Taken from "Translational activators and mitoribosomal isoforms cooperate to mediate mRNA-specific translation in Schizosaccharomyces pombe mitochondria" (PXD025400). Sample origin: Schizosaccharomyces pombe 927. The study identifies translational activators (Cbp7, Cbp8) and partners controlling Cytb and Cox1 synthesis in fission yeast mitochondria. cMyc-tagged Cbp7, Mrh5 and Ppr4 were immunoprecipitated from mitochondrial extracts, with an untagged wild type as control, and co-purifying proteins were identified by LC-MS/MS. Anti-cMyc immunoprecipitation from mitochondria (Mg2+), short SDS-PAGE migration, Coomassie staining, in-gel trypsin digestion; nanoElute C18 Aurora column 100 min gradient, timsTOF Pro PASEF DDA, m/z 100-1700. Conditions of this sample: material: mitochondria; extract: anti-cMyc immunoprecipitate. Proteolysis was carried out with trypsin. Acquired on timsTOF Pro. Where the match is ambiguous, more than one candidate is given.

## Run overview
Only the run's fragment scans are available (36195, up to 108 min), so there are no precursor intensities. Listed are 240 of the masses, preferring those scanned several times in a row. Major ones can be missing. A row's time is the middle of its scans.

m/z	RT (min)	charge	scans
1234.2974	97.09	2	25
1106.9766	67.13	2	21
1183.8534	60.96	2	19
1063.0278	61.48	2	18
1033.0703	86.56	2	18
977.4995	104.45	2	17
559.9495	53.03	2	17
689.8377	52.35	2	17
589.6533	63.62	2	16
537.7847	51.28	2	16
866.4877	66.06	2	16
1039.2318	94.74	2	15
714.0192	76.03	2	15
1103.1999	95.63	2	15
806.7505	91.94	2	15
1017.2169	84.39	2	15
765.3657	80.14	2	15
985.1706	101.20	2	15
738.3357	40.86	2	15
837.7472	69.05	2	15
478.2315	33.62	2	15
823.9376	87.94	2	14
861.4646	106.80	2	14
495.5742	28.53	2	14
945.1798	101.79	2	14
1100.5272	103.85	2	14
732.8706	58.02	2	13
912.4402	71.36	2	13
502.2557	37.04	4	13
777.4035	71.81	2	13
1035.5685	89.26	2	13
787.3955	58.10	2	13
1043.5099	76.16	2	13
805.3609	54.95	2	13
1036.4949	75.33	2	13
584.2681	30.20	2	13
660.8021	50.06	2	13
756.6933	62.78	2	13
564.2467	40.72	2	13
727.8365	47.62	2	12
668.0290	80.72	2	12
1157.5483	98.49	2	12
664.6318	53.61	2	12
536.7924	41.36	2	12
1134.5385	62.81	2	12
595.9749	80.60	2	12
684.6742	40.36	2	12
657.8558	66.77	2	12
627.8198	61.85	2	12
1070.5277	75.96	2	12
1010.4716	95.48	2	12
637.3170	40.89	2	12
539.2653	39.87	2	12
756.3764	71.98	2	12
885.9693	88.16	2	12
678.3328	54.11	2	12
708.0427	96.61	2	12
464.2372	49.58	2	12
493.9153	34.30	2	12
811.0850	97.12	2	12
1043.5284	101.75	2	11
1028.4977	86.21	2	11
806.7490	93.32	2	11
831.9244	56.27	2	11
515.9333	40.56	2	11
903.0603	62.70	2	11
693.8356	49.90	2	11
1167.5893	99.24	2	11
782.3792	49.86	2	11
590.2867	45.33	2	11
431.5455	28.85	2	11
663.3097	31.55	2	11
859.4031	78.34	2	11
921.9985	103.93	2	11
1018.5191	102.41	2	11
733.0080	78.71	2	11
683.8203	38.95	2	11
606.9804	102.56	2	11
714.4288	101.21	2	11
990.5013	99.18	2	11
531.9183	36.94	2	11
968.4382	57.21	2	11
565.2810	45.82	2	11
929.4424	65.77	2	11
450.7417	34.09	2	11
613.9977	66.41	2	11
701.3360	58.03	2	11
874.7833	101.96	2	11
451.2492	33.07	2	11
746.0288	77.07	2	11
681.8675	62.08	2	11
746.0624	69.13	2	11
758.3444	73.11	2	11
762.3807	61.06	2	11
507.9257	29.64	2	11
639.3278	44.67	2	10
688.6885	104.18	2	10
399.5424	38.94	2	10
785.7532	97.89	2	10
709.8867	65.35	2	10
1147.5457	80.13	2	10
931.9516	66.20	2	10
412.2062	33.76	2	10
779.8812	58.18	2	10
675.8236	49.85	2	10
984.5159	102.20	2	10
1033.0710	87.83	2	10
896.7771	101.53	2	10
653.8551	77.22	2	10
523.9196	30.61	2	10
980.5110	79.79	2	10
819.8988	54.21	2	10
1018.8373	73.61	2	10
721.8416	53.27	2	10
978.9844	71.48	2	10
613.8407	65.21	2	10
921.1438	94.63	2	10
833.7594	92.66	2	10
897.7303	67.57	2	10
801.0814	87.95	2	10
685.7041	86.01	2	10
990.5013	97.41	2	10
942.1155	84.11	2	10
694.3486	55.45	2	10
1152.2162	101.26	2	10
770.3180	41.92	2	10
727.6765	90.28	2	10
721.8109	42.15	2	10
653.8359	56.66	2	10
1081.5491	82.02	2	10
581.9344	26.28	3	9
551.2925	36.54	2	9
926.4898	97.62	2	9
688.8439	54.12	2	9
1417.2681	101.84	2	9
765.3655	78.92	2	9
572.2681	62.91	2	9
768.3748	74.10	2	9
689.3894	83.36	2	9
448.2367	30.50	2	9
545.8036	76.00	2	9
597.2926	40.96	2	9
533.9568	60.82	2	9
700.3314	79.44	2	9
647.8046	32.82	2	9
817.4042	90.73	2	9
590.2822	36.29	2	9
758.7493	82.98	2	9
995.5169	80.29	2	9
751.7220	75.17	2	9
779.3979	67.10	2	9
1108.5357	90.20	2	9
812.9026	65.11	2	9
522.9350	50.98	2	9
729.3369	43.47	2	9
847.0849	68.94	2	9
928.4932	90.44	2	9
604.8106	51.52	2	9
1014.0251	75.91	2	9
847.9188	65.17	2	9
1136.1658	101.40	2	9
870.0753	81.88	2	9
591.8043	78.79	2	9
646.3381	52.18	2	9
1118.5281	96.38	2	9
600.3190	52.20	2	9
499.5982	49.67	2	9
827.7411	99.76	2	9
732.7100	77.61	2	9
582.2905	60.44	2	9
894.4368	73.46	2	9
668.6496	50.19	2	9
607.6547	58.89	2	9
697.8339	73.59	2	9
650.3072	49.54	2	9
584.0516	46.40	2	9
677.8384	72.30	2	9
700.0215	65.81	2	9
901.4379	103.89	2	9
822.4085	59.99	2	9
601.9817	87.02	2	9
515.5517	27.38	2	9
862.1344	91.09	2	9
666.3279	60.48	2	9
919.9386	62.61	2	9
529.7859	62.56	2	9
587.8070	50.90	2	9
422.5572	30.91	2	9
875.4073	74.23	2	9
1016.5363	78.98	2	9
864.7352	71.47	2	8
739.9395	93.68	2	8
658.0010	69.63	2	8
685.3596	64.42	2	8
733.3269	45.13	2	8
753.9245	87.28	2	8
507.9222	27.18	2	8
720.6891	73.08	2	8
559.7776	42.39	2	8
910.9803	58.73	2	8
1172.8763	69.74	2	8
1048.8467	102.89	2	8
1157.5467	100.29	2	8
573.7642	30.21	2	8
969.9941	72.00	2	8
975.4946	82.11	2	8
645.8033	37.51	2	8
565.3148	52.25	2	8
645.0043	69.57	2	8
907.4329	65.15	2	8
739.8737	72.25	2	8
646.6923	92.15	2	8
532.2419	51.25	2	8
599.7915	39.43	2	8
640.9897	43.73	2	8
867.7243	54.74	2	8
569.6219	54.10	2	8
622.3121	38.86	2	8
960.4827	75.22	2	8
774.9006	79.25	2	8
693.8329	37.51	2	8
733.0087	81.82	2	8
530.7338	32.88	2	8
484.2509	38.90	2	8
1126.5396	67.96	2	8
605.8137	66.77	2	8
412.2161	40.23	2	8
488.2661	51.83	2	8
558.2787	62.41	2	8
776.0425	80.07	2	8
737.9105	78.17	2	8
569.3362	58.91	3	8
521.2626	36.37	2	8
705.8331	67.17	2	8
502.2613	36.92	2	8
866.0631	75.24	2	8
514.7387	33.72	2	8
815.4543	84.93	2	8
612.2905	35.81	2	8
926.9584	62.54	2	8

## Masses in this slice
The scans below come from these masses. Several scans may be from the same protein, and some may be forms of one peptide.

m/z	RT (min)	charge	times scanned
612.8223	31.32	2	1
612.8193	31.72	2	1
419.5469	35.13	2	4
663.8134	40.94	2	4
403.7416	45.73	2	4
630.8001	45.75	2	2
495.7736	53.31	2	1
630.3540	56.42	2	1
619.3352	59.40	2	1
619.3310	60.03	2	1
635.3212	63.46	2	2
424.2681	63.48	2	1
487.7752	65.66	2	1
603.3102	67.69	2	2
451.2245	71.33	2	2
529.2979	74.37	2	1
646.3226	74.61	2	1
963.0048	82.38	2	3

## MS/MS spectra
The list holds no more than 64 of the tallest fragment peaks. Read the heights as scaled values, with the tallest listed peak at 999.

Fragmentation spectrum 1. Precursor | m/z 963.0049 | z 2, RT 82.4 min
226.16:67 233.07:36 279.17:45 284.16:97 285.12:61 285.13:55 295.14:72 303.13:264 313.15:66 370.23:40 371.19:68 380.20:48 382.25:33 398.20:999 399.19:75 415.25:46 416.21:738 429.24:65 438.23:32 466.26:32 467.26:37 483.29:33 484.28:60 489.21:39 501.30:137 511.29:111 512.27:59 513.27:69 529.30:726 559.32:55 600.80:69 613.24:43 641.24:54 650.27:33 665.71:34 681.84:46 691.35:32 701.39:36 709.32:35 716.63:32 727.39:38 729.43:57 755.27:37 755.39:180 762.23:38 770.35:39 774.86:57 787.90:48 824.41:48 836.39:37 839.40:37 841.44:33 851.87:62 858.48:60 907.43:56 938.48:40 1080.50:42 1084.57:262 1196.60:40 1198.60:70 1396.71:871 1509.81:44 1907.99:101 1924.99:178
Explained peaks: 559.32 is y5, 729.43 is y7 +AV, 858.48 is y8 +E, 1084.57 is y10 +PE, 1198.60 is y11 +N, 1396.71 is y13 +PT, 1509.81 is y14 +I, 755.39 is y14++, 303.13 is b3 +NTS, 416.21 is b4 +L, 529.30 is b5 +I, 727.39 is b7 +PT, 841.44 is b8 +N, 938.48 is b9 +P, 285.12 is b3-H2O, 398.20 is b4-H2O, 399.19 is b4-NH3, 511.29 is b5-H2O, 512.27 is b5-NH3, 824.41 is b8-NH3, 501.30 is a5, 1924.99 is precursor, 295.14 is PTN-H2O internal, 313.15 is PTN internal, 415.25 is TSLI internal
Best hit: NTSLIPTNPEEAVNNALK 99%
Source protein: Protoporphyrinogen oxidase (hem14, Q10062)

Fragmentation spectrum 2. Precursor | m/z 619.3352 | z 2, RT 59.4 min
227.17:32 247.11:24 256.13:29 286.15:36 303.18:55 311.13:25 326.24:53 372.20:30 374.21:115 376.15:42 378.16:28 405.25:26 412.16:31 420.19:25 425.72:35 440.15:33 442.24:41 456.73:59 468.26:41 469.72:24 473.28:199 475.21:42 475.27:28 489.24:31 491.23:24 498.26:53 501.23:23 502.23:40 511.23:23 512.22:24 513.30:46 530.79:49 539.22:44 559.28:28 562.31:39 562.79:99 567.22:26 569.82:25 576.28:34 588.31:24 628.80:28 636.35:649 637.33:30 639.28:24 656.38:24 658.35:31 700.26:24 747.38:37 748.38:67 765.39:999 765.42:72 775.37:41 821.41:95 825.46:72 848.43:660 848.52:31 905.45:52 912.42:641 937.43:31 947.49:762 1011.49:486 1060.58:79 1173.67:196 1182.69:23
Explained peaks: 303.18 is y3 +GAR, 374.21 is y4 +A, 636.35 is y6 +YV, 912.42 is y8 +M[+15.9949]E, 1011.49 is y9 +V, 562.79 is y10++ +L, 227.17 is b2 +IL, 326.24 is b3 +V, 473.28 is b4 +M[+15.9949], 765.39 is b6 +EY, 286.15 is y3-NH3, 848.43 is y8-CH4SO, 947.49 is y9-CH4SO, 1060.58 is y10-CH4SO, 747.38 is b6-H2O, 247.11 is VM[+15.9949] internal, 376.15 is VM[+15.9949]E internal, 440.15 is M[+15.9949]EY internal, 539.22 is VM[+15.9949]EY internal
Best hit: ILVM[+15.9949]EYVAGAR 99%
Source protein: ABC1 family protein MCP2 homolog (SPBC15C4.02, O60111)

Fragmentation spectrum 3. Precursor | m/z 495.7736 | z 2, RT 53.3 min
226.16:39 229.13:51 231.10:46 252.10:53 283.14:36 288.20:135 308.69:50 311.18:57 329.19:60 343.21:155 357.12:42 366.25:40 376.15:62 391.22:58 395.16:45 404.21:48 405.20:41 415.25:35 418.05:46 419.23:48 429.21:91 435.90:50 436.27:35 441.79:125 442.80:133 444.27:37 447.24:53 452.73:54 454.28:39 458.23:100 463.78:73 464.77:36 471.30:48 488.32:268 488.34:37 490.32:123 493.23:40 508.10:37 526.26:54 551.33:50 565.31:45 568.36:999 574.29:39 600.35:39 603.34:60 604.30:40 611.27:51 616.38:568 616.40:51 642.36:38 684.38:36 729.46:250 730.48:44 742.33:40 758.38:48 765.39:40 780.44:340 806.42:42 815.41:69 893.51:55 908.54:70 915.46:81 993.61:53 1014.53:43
Explained peaks: 288.20 is y2 +IR, 488.32 is y4 +SI, 616.38 is y5 +Q, 308.69 is y5++, 729.46 is y6 +L, 526.26 is b6-CH4SO
Best hit: GGM[+15.9949]LQSIIR 95%
Source protein: ABC1 family protein MCP2 homolog (SPBC15C4.02, O60111)

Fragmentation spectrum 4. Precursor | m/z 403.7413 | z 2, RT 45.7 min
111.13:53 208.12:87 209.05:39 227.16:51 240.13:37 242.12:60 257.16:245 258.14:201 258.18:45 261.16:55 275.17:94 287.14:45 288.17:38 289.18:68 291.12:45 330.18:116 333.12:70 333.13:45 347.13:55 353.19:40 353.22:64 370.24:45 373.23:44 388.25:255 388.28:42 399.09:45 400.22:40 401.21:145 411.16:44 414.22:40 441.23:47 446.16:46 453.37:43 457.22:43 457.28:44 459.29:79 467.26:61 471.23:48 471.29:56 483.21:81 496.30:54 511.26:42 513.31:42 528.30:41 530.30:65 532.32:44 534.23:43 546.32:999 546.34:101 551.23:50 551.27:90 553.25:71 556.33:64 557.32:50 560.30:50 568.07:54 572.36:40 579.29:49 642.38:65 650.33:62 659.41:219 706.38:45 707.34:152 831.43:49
Explained peaks: 275.17 is y2 +QK, 388.25 is y3 +L, 459.29 is y4 +A, 546.32 is y5 +S, 659.41 is y6 +I, 261.16 is b2 +FI, 532.32 is b5 +SAL, 258.14 is y2-NH3, 528.30 is y5-H2O, 642.38 is y6-NH3, 330.18 is b3-H2O, 401.21 is b4-H2O, 400.22 is SALQ internal
Best hit: FISALQK 99%
Source protein: ABC1 family protein MCP2 homolog (SPBC15C4.02, O60111)

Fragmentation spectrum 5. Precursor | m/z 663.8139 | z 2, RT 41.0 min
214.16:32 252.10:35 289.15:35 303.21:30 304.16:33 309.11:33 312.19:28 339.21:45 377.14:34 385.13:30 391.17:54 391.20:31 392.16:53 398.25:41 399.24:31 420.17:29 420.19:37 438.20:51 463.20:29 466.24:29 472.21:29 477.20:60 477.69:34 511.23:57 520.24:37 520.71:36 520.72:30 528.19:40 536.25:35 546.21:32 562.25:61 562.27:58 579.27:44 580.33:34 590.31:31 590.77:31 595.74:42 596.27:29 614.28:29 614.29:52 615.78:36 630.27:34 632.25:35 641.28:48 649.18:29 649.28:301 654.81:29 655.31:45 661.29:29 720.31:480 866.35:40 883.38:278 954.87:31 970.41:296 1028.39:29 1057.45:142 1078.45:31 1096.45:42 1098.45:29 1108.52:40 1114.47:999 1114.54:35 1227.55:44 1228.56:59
Explained peaks: 304.16 is y2 +ER, 562.25 is y4 +EE, 649.28 is y5 +S, 720.31 is y6 +A, 883.38 is y7 +Y, 970.41 is y8 +S, 1057.45 is y9 +S, 1114.47 is y10 +G, 1227.55 is y11 +L, 614.28 is y11++, 632.25 is y5-NH3, 866.35 is y7-NH3, 477.20 is y8-NH3++, 520.71 is y9-NH3++, 1096.45 is y10-H2O, 654.81 is precursor-H2O++, 655.31 is precursor-NH3++, 1228.56 is y11 isotope
Best hit: VLGSSYASEEER 99%
Source protein: ABC1 family protein MCP2 homolog (SPBC15C4.02, O60111)

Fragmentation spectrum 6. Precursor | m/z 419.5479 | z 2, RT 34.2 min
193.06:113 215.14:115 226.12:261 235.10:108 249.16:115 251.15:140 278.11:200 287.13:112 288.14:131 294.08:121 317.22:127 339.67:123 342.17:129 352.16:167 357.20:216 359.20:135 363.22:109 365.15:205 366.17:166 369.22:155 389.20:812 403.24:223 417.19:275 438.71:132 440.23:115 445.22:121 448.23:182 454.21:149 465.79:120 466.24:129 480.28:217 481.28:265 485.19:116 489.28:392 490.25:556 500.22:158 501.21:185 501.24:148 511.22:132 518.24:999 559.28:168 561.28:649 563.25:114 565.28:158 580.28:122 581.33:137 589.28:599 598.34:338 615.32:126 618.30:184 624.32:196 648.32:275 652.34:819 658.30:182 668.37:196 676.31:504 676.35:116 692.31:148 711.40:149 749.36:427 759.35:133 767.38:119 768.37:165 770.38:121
Explained peaks: no ion series assigned
Best hit: no reliable match

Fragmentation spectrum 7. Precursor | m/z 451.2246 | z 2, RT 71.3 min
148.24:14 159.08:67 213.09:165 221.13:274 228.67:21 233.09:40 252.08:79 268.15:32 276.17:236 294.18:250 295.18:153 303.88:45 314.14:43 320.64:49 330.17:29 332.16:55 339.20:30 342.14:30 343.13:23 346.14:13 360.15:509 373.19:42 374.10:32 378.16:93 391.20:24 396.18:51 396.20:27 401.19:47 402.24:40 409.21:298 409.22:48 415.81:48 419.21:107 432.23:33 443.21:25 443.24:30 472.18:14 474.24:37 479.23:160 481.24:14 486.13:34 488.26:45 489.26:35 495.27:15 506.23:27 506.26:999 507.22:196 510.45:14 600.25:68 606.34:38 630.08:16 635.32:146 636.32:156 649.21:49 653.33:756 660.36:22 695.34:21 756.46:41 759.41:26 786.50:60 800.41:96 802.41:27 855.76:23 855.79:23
Explained peaks: 294.18 is y2 +FK, 409.21 is y3 +D, 506.26 is y4 +P, 653.33 is y5 +F, 800.41 is y6 +F, 396.20 is b3 +TFF, 391.20 is y3-H2O, 488.26 is y4-H2O, 635.32 is y5-H2O, 636.32 is y5-NH3, 221.13 is a2, 213.09 is PD internal, 507.22 is FFPD internal
Best hit: TFFPDFK 99%
Source protein: ABC1 family protein MCP2 homolog (SPBC15C4.02, O60111)

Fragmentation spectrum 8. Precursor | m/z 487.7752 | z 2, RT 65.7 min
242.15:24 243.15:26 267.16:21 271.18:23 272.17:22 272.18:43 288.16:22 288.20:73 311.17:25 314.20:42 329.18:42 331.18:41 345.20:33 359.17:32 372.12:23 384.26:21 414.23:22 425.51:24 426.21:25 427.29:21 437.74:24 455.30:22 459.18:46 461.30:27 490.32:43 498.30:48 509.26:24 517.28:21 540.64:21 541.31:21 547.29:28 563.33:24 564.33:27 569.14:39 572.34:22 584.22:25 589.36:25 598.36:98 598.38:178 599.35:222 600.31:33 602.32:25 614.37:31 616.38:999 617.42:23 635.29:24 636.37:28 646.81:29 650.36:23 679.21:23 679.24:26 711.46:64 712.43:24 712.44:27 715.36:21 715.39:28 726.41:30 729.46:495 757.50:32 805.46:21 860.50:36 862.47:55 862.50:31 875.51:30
Against scan 3, this peptide measures about 16.00 Da lighter. Recurring here: scan 3's y2, y5 and y6.
Explained peaks: 288.20 is y2 +IR, 616.38 is y5 +QSI, 729.46 is y6 +L, 860.50 is y7 +M, 359.17 is b4, 271.18 is y2-NH3, 384.26 is y3-NH3, 598.36 is y5-H2O, 599.35 is y5-NH3, 331.18 is a4
Best hit: GGMLQSIIR 99%
Source protein: ABC1 family protein MCP2 homolog (SPBC15C4.02, O60111)

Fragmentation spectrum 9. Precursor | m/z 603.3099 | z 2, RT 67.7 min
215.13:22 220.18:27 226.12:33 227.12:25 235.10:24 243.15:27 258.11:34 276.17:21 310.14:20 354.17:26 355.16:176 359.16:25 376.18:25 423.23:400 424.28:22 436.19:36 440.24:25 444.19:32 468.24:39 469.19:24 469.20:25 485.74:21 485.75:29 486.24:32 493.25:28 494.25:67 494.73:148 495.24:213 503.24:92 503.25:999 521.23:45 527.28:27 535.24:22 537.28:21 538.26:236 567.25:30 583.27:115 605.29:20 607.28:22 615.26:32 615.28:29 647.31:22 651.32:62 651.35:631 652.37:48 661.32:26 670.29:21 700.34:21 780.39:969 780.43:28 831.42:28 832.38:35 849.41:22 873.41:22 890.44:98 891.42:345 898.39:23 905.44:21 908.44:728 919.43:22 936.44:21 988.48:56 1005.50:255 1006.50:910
Explained peaks: 276.17 is y2 +TR, 423.23 is y3 +F, 538.26 is y4 +D, 651.35 is y5 +L, 780.39 is y6 +E, 908.44 is y7 +Q, 1005.50 is y8 +P, 503.25 is y8++, 521.23 is y4-NH3, 890.44 is y7-H2O, 891.42 is y7-NH3, 988.48 is y8-NH3, 494.25 is y8-H2O++, 494.73 is y8-NH3++, 226.12 is PQ internal, 258.11 is QE internal, 355.16 is PQE internal, 583.27 is PQELD internal
Best hit: SLPQELDFTR 99%
Source protein: ABC1 family protein MCP2 homolog (SPBC15C4.02, O60111)

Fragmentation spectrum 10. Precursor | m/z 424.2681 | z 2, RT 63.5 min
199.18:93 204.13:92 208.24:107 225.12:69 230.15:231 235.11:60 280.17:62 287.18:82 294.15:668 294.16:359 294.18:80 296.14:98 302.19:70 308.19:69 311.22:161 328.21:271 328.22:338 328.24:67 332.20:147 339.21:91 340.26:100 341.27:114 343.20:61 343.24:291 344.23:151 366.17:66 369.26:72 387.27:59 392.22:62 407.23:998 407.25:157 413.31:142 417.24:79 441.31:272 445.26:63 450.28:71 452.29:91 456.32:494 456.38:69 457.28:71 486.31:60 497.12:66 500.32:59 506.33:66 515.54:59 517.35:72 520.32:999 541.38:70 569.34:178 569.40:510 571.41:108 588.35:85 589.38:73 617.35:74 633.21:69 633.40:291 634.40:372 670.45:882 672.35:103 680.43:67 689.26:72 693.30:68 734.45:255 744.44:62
Explained peaks: 294.15 is y2 +M[+15.9949]K, 407.23 is y3 +L, 520.32 is y4 +L, 633.40 is y5 +L, 734.45 is y6 +T, 328.22 is b3 +LTL, 441.31 is b4 +L, 230.15 is y2-CH4SO, 343.24 is y3-CH4SO, 456.32 is y4-CH4SO, 569.40 is y5-CH4SO, 670.45 is y6-CH4SO, 413.31 is a4
Best hit: LTLLLM[+15.9949]K 99%
Source protein: ABC1 family protein MCP2 homolog (SPBC15C4.02, O60111)

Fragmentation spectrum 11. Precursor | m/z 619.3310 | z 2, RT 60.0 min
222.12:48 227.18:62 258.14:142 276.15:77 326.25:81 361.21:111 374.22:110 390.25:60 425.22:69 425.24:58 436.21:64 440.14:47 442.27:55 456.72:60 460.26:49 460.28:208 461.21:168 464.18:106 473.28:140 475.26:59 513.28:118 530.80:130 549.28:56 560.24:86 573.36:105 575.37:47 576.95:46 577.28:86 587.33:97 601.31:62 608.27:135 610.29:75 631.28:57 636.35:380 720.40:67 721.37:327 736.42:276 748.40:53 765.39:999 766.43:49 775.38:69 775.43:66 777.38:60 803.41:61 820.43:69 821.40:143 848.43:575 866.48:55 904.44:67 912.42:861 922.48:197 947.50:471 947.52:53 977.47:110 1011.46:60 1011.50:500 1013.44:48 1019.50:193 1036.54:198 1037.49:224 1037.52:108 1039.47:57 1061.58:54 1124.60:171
The same precursor as scan 2. Recurring here: scan 2's b2, b3, b4, b6, y4, y6, y8 and y9.
Explained peaks: 374.22 is y4, 636.35 is y6 +YV, 912.42 is y8 +M[+15.9949]E, 456.72 is y8++, 1011.50 is y9 +V, 1124.60 is y10 +L, 227.18 is b2 +IL, 326.25 is b3 +V, 473.28 is b4 +M[+15.9949], 765.39 is b6 +EY, 848.43 is y8-CH4SO, 947.50 is y9-CH4SO
Best hit: ILVM[+15.9949]EYVAGAR 99%
Source protein: ABC1 family protein MCP2 homolog (SPBC15C4.02, O60111)

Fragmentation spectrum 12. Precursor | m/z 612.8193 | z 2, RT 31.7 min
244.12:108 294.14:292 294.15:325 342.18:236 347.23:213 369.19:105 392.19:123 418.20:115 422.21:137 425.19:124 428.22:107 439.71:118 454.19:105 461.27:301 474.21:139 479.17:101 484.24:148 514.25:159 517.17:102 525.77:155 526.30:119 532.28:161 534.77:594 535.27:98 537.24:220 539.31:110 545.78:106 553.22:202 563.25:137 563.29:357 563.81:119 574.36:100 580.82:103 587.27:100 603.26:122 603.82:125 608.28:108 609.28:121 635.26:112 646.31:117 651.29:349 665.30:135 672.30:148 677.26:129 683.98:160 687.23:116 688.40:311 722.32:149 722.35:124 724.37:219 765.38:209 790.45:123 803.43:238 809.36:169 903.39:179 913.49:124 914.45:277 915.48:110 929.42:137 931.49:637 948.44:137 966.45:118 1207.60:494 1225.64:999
Explained peaks: 347.23 is y3 +SLK, 461.27 is y4 +N, 574.36 is y5 +L, 688.40 is y6 +N, 803.43 is y7 +D, 931.49 is y8 +Q, 534.77 is y9++ +H, 563.29 is y10++ +G, 294.15 is b3 +VGH, 422.21 is b4 +Q, 537.24 is b5 +D, 651.29 is b6 +N, 439.71 is b8++ +LN, 913.49 is y8-H2O, 914.45 is y8-NH3, 525.77 is y9-H2O++, 603.82 is precursor-H2O++, 342.18 is NLN internal
Best hit: VGHQDNLNSLK 99%
Source protein: Protoporphyrinogen oxidase (hem14, Q10062)

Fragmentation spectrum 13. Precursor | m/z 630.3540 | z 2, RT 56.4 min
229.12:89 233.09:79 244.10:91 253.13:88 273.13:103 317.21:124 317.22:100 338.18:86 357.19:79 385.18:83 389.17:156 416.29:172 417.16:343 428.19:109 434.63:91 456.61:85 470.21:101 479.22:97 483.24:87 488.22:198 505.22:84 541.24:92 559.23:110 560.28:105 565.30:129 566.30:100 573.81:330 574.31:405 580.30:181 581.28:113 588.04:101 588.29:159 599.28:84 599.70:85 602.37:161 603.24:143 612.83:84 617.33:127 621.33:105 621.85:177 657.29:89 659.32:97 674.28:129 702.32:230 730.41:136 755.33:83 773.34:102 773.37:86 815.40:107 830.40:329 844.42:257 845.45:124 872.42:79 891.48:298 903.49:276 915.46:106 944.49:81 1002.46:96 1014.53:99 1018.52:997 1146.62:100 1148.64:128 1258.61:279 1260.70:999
Explained peaks: 317.22 is y3 +AVK, 416.29 is y4 +V, 602.37 is y5 +W, 903.49 is y8 +SDV, 1018.52 is y9 +D, 1146.62 is y10 +K, 573.81 is y10++, 844.42 is b7, 1014.53 is b9 +VA, 565.30 is y10-NH3++, 621.85 is precursor-NH3++, 357.19 is WVA internal, 417.16 is DSDV internal, 488.22 is SDVW internal, 574.31 is y10++ isotope
Best hit: LKDSDVWVAVK 99%
Source protein: ABC1 family protein MCP2 homolog (SPBC15C4.02, O60111)

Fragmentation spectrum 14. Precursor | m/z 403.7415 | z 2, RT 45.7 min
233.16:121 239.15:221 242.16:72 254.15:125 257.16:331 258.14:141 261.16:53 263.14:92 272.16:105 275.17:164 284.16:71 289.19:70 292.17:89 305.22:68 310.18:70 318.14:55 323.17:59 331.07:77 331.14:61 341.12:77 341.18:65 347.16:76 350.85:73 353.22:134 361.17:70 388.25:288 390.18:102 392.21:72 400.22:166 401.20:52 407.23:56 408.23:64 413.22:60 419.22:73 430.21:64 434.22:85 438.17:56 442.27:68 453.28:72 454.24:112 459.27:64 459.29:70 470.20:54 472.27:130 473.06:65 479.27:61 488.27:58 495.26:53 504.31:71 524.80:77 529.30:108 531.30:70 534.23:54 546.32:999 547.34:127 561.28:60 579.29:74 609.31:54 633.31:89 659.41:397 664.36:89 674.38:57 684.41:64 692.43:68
Same precursor as scan 4 and at about the same time. Shared peaks include scan 4's b2, y2, y3, y4, y5 and y6.
Explained peaks: 275.17 is y2 +QK, 388.25 is y3 +L, 459.29 is y4 +A, 546.32 is y5 +S, 659.41 is y6 +I, 261.16 is b2 +FI, 258.14 is y2-NH3, 442.27 is y4-NH3, 529.30 is y5-NH3, 233.16 is a2, 254.15 is ISA-H2O internal, 272.16 is ISA internal, 400.22 is SALQ internal
Best hit: FISALQK 99%
Source protein: ABC1 family protein MCP2 homolog (SPBC15C4.02, O60111)

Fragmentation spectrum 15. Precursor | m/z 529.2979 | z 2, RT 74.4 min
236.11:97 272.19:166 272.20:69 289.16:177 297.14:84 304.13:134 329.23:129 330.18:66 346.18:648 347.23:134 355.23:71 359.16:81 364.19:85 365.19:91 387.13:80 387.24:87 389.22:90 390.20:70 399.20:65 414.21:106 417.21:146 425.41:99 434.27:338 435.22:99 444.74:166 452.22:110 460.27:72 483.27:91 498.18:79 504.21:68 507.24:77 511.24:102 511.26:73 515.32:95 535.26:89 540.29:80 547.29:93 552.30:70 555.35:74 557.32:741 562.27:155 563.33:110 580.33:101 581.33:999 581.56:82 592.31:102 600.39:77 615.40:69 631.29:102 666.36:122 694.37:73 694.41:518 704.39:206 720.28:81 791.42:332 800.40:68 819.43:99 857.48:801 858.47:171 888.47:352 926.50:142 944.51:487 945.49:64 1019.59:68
Explained peaks: 347.23 is y3 +SLK, 434.27 is y4 +S, 581.33 is y5 +F, 694.41 is y6 +L, 857.48 is y7 +Y, 944.51 is y8 +S, 364.19 is b3 +LSY, 563.33 is y5-H2O, 926.50 is y8-H2O, 346.18 is b3-H2O
Best hit: LSYLFSSLK 99%
Source protein: ABC1 family protein MCP2 homolog (SPBC15C4.02, O60111)

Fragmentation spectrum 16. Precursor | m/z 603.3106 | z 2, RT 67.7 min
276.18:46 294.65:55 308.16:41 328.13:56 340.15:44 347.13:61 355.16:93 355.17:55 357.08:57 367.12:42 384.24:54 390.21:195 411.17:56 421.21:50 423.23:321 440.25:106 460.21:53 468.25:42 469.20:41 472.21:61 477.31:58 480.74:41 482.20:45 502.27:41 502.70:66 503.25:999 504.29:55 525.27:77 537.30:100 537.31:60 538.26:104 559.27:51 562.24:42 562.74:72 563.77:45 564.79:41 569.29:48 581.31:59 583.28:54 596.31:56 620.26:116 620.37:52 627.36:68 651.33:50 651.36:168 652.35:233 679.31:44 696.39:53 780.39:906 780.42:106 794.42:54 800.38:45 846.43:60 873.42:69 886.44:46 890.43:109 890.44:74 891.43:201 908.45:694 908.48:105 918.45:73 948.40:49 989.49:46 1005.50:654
The same precursor as scan 9 and at about the same time. Shared peaks include that scan's y3, y4, y5, y6, y7, y8 and y8++.
Explained peaks: 423.23 is y3 +FTR, 538.26 is y4 +D, 651.36 is y5 +L, 780.39 is y6 +E, 908.45 is y7 +Q, 1005.50 is y8 +P, 503.25 is y8++, 890.44 is y7-H2O, 891.43 is y7-NH3, 651.33 is b6-NH3, 468.25 is LPQE internal
Best hit: SLPQELDFTR 99%
Source protein: ABC1 family protein MCP2 homolog (SPBC15C4.02, O60111)

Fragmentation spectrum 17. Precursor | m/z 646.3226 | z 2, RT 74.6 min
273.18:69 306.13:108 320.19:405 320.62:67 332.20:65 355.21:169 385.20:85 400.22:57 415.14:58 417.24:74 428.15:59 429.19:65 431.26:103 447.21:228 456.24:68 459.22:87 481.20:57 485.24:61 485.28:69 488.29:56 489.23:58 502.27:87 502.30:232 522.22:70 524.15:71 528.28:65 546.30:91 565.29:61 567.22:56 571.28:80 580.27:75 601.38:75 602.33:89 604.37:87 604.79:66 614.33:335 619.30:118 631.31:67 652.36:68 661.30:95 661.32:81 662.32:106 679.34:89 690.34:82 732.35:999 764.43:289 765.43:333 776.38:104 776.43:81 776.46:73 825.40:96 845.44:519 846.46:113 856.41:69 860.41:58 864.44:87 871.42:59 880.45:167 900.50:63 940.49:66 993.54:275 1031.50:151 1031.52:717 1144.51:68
Explained peaks: 417.24 is y3 +IER, 546.30 is y4 +E, 661.32 is y5 +D, 732.35 is y6 +A, 845.44 is y7 +L, 1031.52 is y8 +W, 447.21 is b3 +LM[+15.9949]W, 400.22 is y3-NH3, 528.28 is y4-H2O, 429.19 is b3-H2O, 614.33 is precursor-CH4SO++
Best hit: LM[+15.9949]WLADEIER 99%
Source protein: ABC1 family protein MCP2 homolog (SPBC15C4.02, O60111)

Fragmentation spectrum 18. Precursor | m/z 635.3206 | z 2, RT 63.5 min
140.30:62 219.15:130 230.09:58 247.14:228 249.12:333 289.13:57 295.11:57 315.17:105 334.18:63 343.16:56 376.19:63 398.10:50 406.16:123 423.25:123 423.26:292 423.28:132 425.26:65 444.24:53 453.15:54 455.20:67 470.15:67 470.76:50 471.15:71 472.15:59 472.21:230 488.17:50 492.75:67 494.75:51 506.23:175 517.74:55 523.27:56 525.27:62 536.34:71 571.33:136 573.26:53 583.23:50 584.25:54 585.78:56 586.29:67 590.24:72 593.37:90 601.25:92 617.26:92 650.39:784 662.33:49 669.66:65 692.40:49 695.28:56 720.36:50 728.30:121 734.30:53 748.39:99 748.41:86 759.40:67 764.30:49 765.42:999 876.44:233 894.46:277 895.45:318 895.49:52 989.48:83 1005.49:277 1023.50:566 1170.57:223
Explained peaks: 423.26 is y3 +YIK, 536.34 is y4 +I, 593.37 is y5 +G, 650.39 is y6 +G, 765.42 is y7 +N[+0.9840], 894.46 is y8 +E, 1023.50 is y9 +E, 1170.57 is y10 +F, 585.78 is y10++, 247.14 is b2 +VF, 376.19 is b3 +E, 734.30 is b7, 748.39 is y7-NH3, 876.44 is y8-H2O, 1005.49 is y9-H2O, 219.15 is a2, 406.16 is FEE internal, 586.29 is y10++ isotope
Best hit: VFEEN[+0.9840]GGIYIK 99%
Source protein: ABC1 family protein MCP2 homolog (SPBC15C4.02, O60111)

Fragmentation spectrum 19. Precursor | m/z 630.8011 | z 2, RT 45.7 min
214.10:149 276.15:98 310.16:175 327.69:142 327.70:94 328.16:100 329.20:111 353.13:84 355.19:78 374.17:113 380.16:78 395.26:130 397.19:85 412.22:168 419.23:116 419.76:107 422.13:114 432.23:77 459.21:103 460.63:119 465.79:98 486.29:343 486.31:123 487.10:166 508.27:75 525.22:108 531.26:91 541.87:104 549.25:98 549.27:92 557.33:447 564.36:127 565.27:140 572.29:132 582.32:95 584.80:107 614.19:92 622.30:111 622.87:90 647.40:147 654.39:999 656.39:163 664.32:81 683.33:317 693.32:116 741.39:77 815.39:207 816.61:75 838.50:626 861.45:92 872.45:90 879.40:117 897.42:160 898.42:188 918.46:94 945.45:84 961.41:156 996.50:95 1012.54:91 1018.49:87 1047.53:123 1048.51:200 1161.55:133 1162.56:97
Explained peaks: 683.33 is y7, 961.41 is y9 +MM[+15.9949], 1161.55 is y11 +TV, 622.30 is precursor-NH3++
Best hit: VTVMM[+15.9949]GGSAYTK 50%; alternatively VTVM[+15.9949]MGGSAYTK 35%
Positional isomers that this scan does not fully resolve.
Source protein: Protoporphyrinogen oxidase (hem14, Q10062)

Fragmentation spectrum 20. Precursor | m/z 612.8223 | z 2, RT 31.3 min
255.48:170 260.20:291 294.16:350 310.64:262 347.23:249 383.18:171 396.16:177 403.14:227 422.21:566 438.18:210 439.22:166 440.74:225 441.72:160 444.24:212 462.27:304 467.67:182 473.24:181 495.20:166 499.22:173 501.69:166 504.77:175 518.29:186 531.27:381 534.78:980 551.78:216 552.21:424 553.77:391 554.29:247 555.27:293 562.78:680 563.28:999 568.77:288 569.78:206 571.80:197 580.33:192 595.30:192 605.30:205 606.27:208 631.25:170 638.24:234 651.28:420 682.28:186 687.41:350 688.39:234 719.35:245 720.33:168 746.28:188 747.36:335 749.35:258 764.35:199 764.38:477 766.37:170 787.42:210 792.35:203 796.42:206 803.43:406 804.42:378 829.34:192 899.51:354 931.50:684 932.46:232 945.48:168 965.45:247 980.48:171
The same precursor as scan 12 and at about the same time. The peaks in common include that scan's b4, b6, y3, y6, y7, y8, y9++ and y10++.
Explained peaks: 347.23 is y3 +SLK, 688.39 is y6 +NLN, 803.43 is y7 +D, 931.50 is y8 +Q, 534.78 is y9++ +H, 563.28 is y10++ +G, 294.16 is b3 +VGH, 422.21 is b4 +Q, 651.28 is b6 +DN, 764.38 is b7 +L, 965.45 is b9 +NS, 554.29 is y10-H2O++
Best hit: VGHQDNLNSLK 99%
Source protein: Protoporphyrinogen oxidase (hem14, Q10062)

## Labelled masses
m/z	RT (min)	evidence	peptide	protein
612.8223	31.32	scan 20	VGHQDNLNSLK	hem14
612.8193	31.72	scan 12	VGHQDNLNSLK	hem14
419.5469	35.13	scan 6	unknown	-
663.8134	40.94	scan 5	VLGSSYASEEER	SPBC15C4.02
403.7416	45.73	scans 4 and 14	FISALQK	SPBC15C4.02
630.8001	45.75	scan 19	VTVMM[+15.9949]GGSAYTK (site uncertain)	hem14
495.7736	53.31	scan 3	GGM[+15.9949]LQSIIR	SPBC15C4.02
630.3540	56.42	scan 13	LKDSDVWVAVK	SPBC15C4.02
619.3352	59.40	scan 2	ILVM[+15.9949]EYVAGAR	SPBC15C4.02
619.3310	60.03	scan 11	ILVM[+15.9949]EYVAGAR	SPBC15C4.02
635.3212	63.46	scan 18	VFEEN[+0.9840]GGIYIK	SPBC15C4.02
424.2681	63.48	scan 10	LTLLLM[+15.9949]K	SPBC15C4.02
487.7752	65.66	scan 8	GGMLQSIIR	SPBC15C4.02
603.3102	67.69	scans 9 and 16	SLPQELDFTR	SPBC15C4.02
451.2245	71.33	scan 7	TFFPDFK	SPBC15C4.02
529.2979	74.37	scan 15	LSYLFSSLK	SPBC15C4.02
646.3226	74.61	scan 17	LM[+15.9949]WLADEIER	SPBC15C4.02
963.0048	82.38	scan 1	NTSLIPTNPEEAVNNALK	hem14

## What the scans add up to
- Scans 1, 12, 19 and 20: 3 peptides of Protoporphyrinogen oxidase (hem14, Q10062). These scans cover residues 377-406 and 435-445 of its 490 residues.
- Scans 2, 3, 4, 5, 7, 8, 9, 10, 11, 13, 14, 15, 16, 17 and 18: 11 peptides of ABC1 family protein MCP2 homolog (SPBC15C4.02, O60111). These scans cover residues 88-99, 117-127, 199-209, 235-261, 292-302, 445-460, 468-474 and 534-542 of its 557 residues.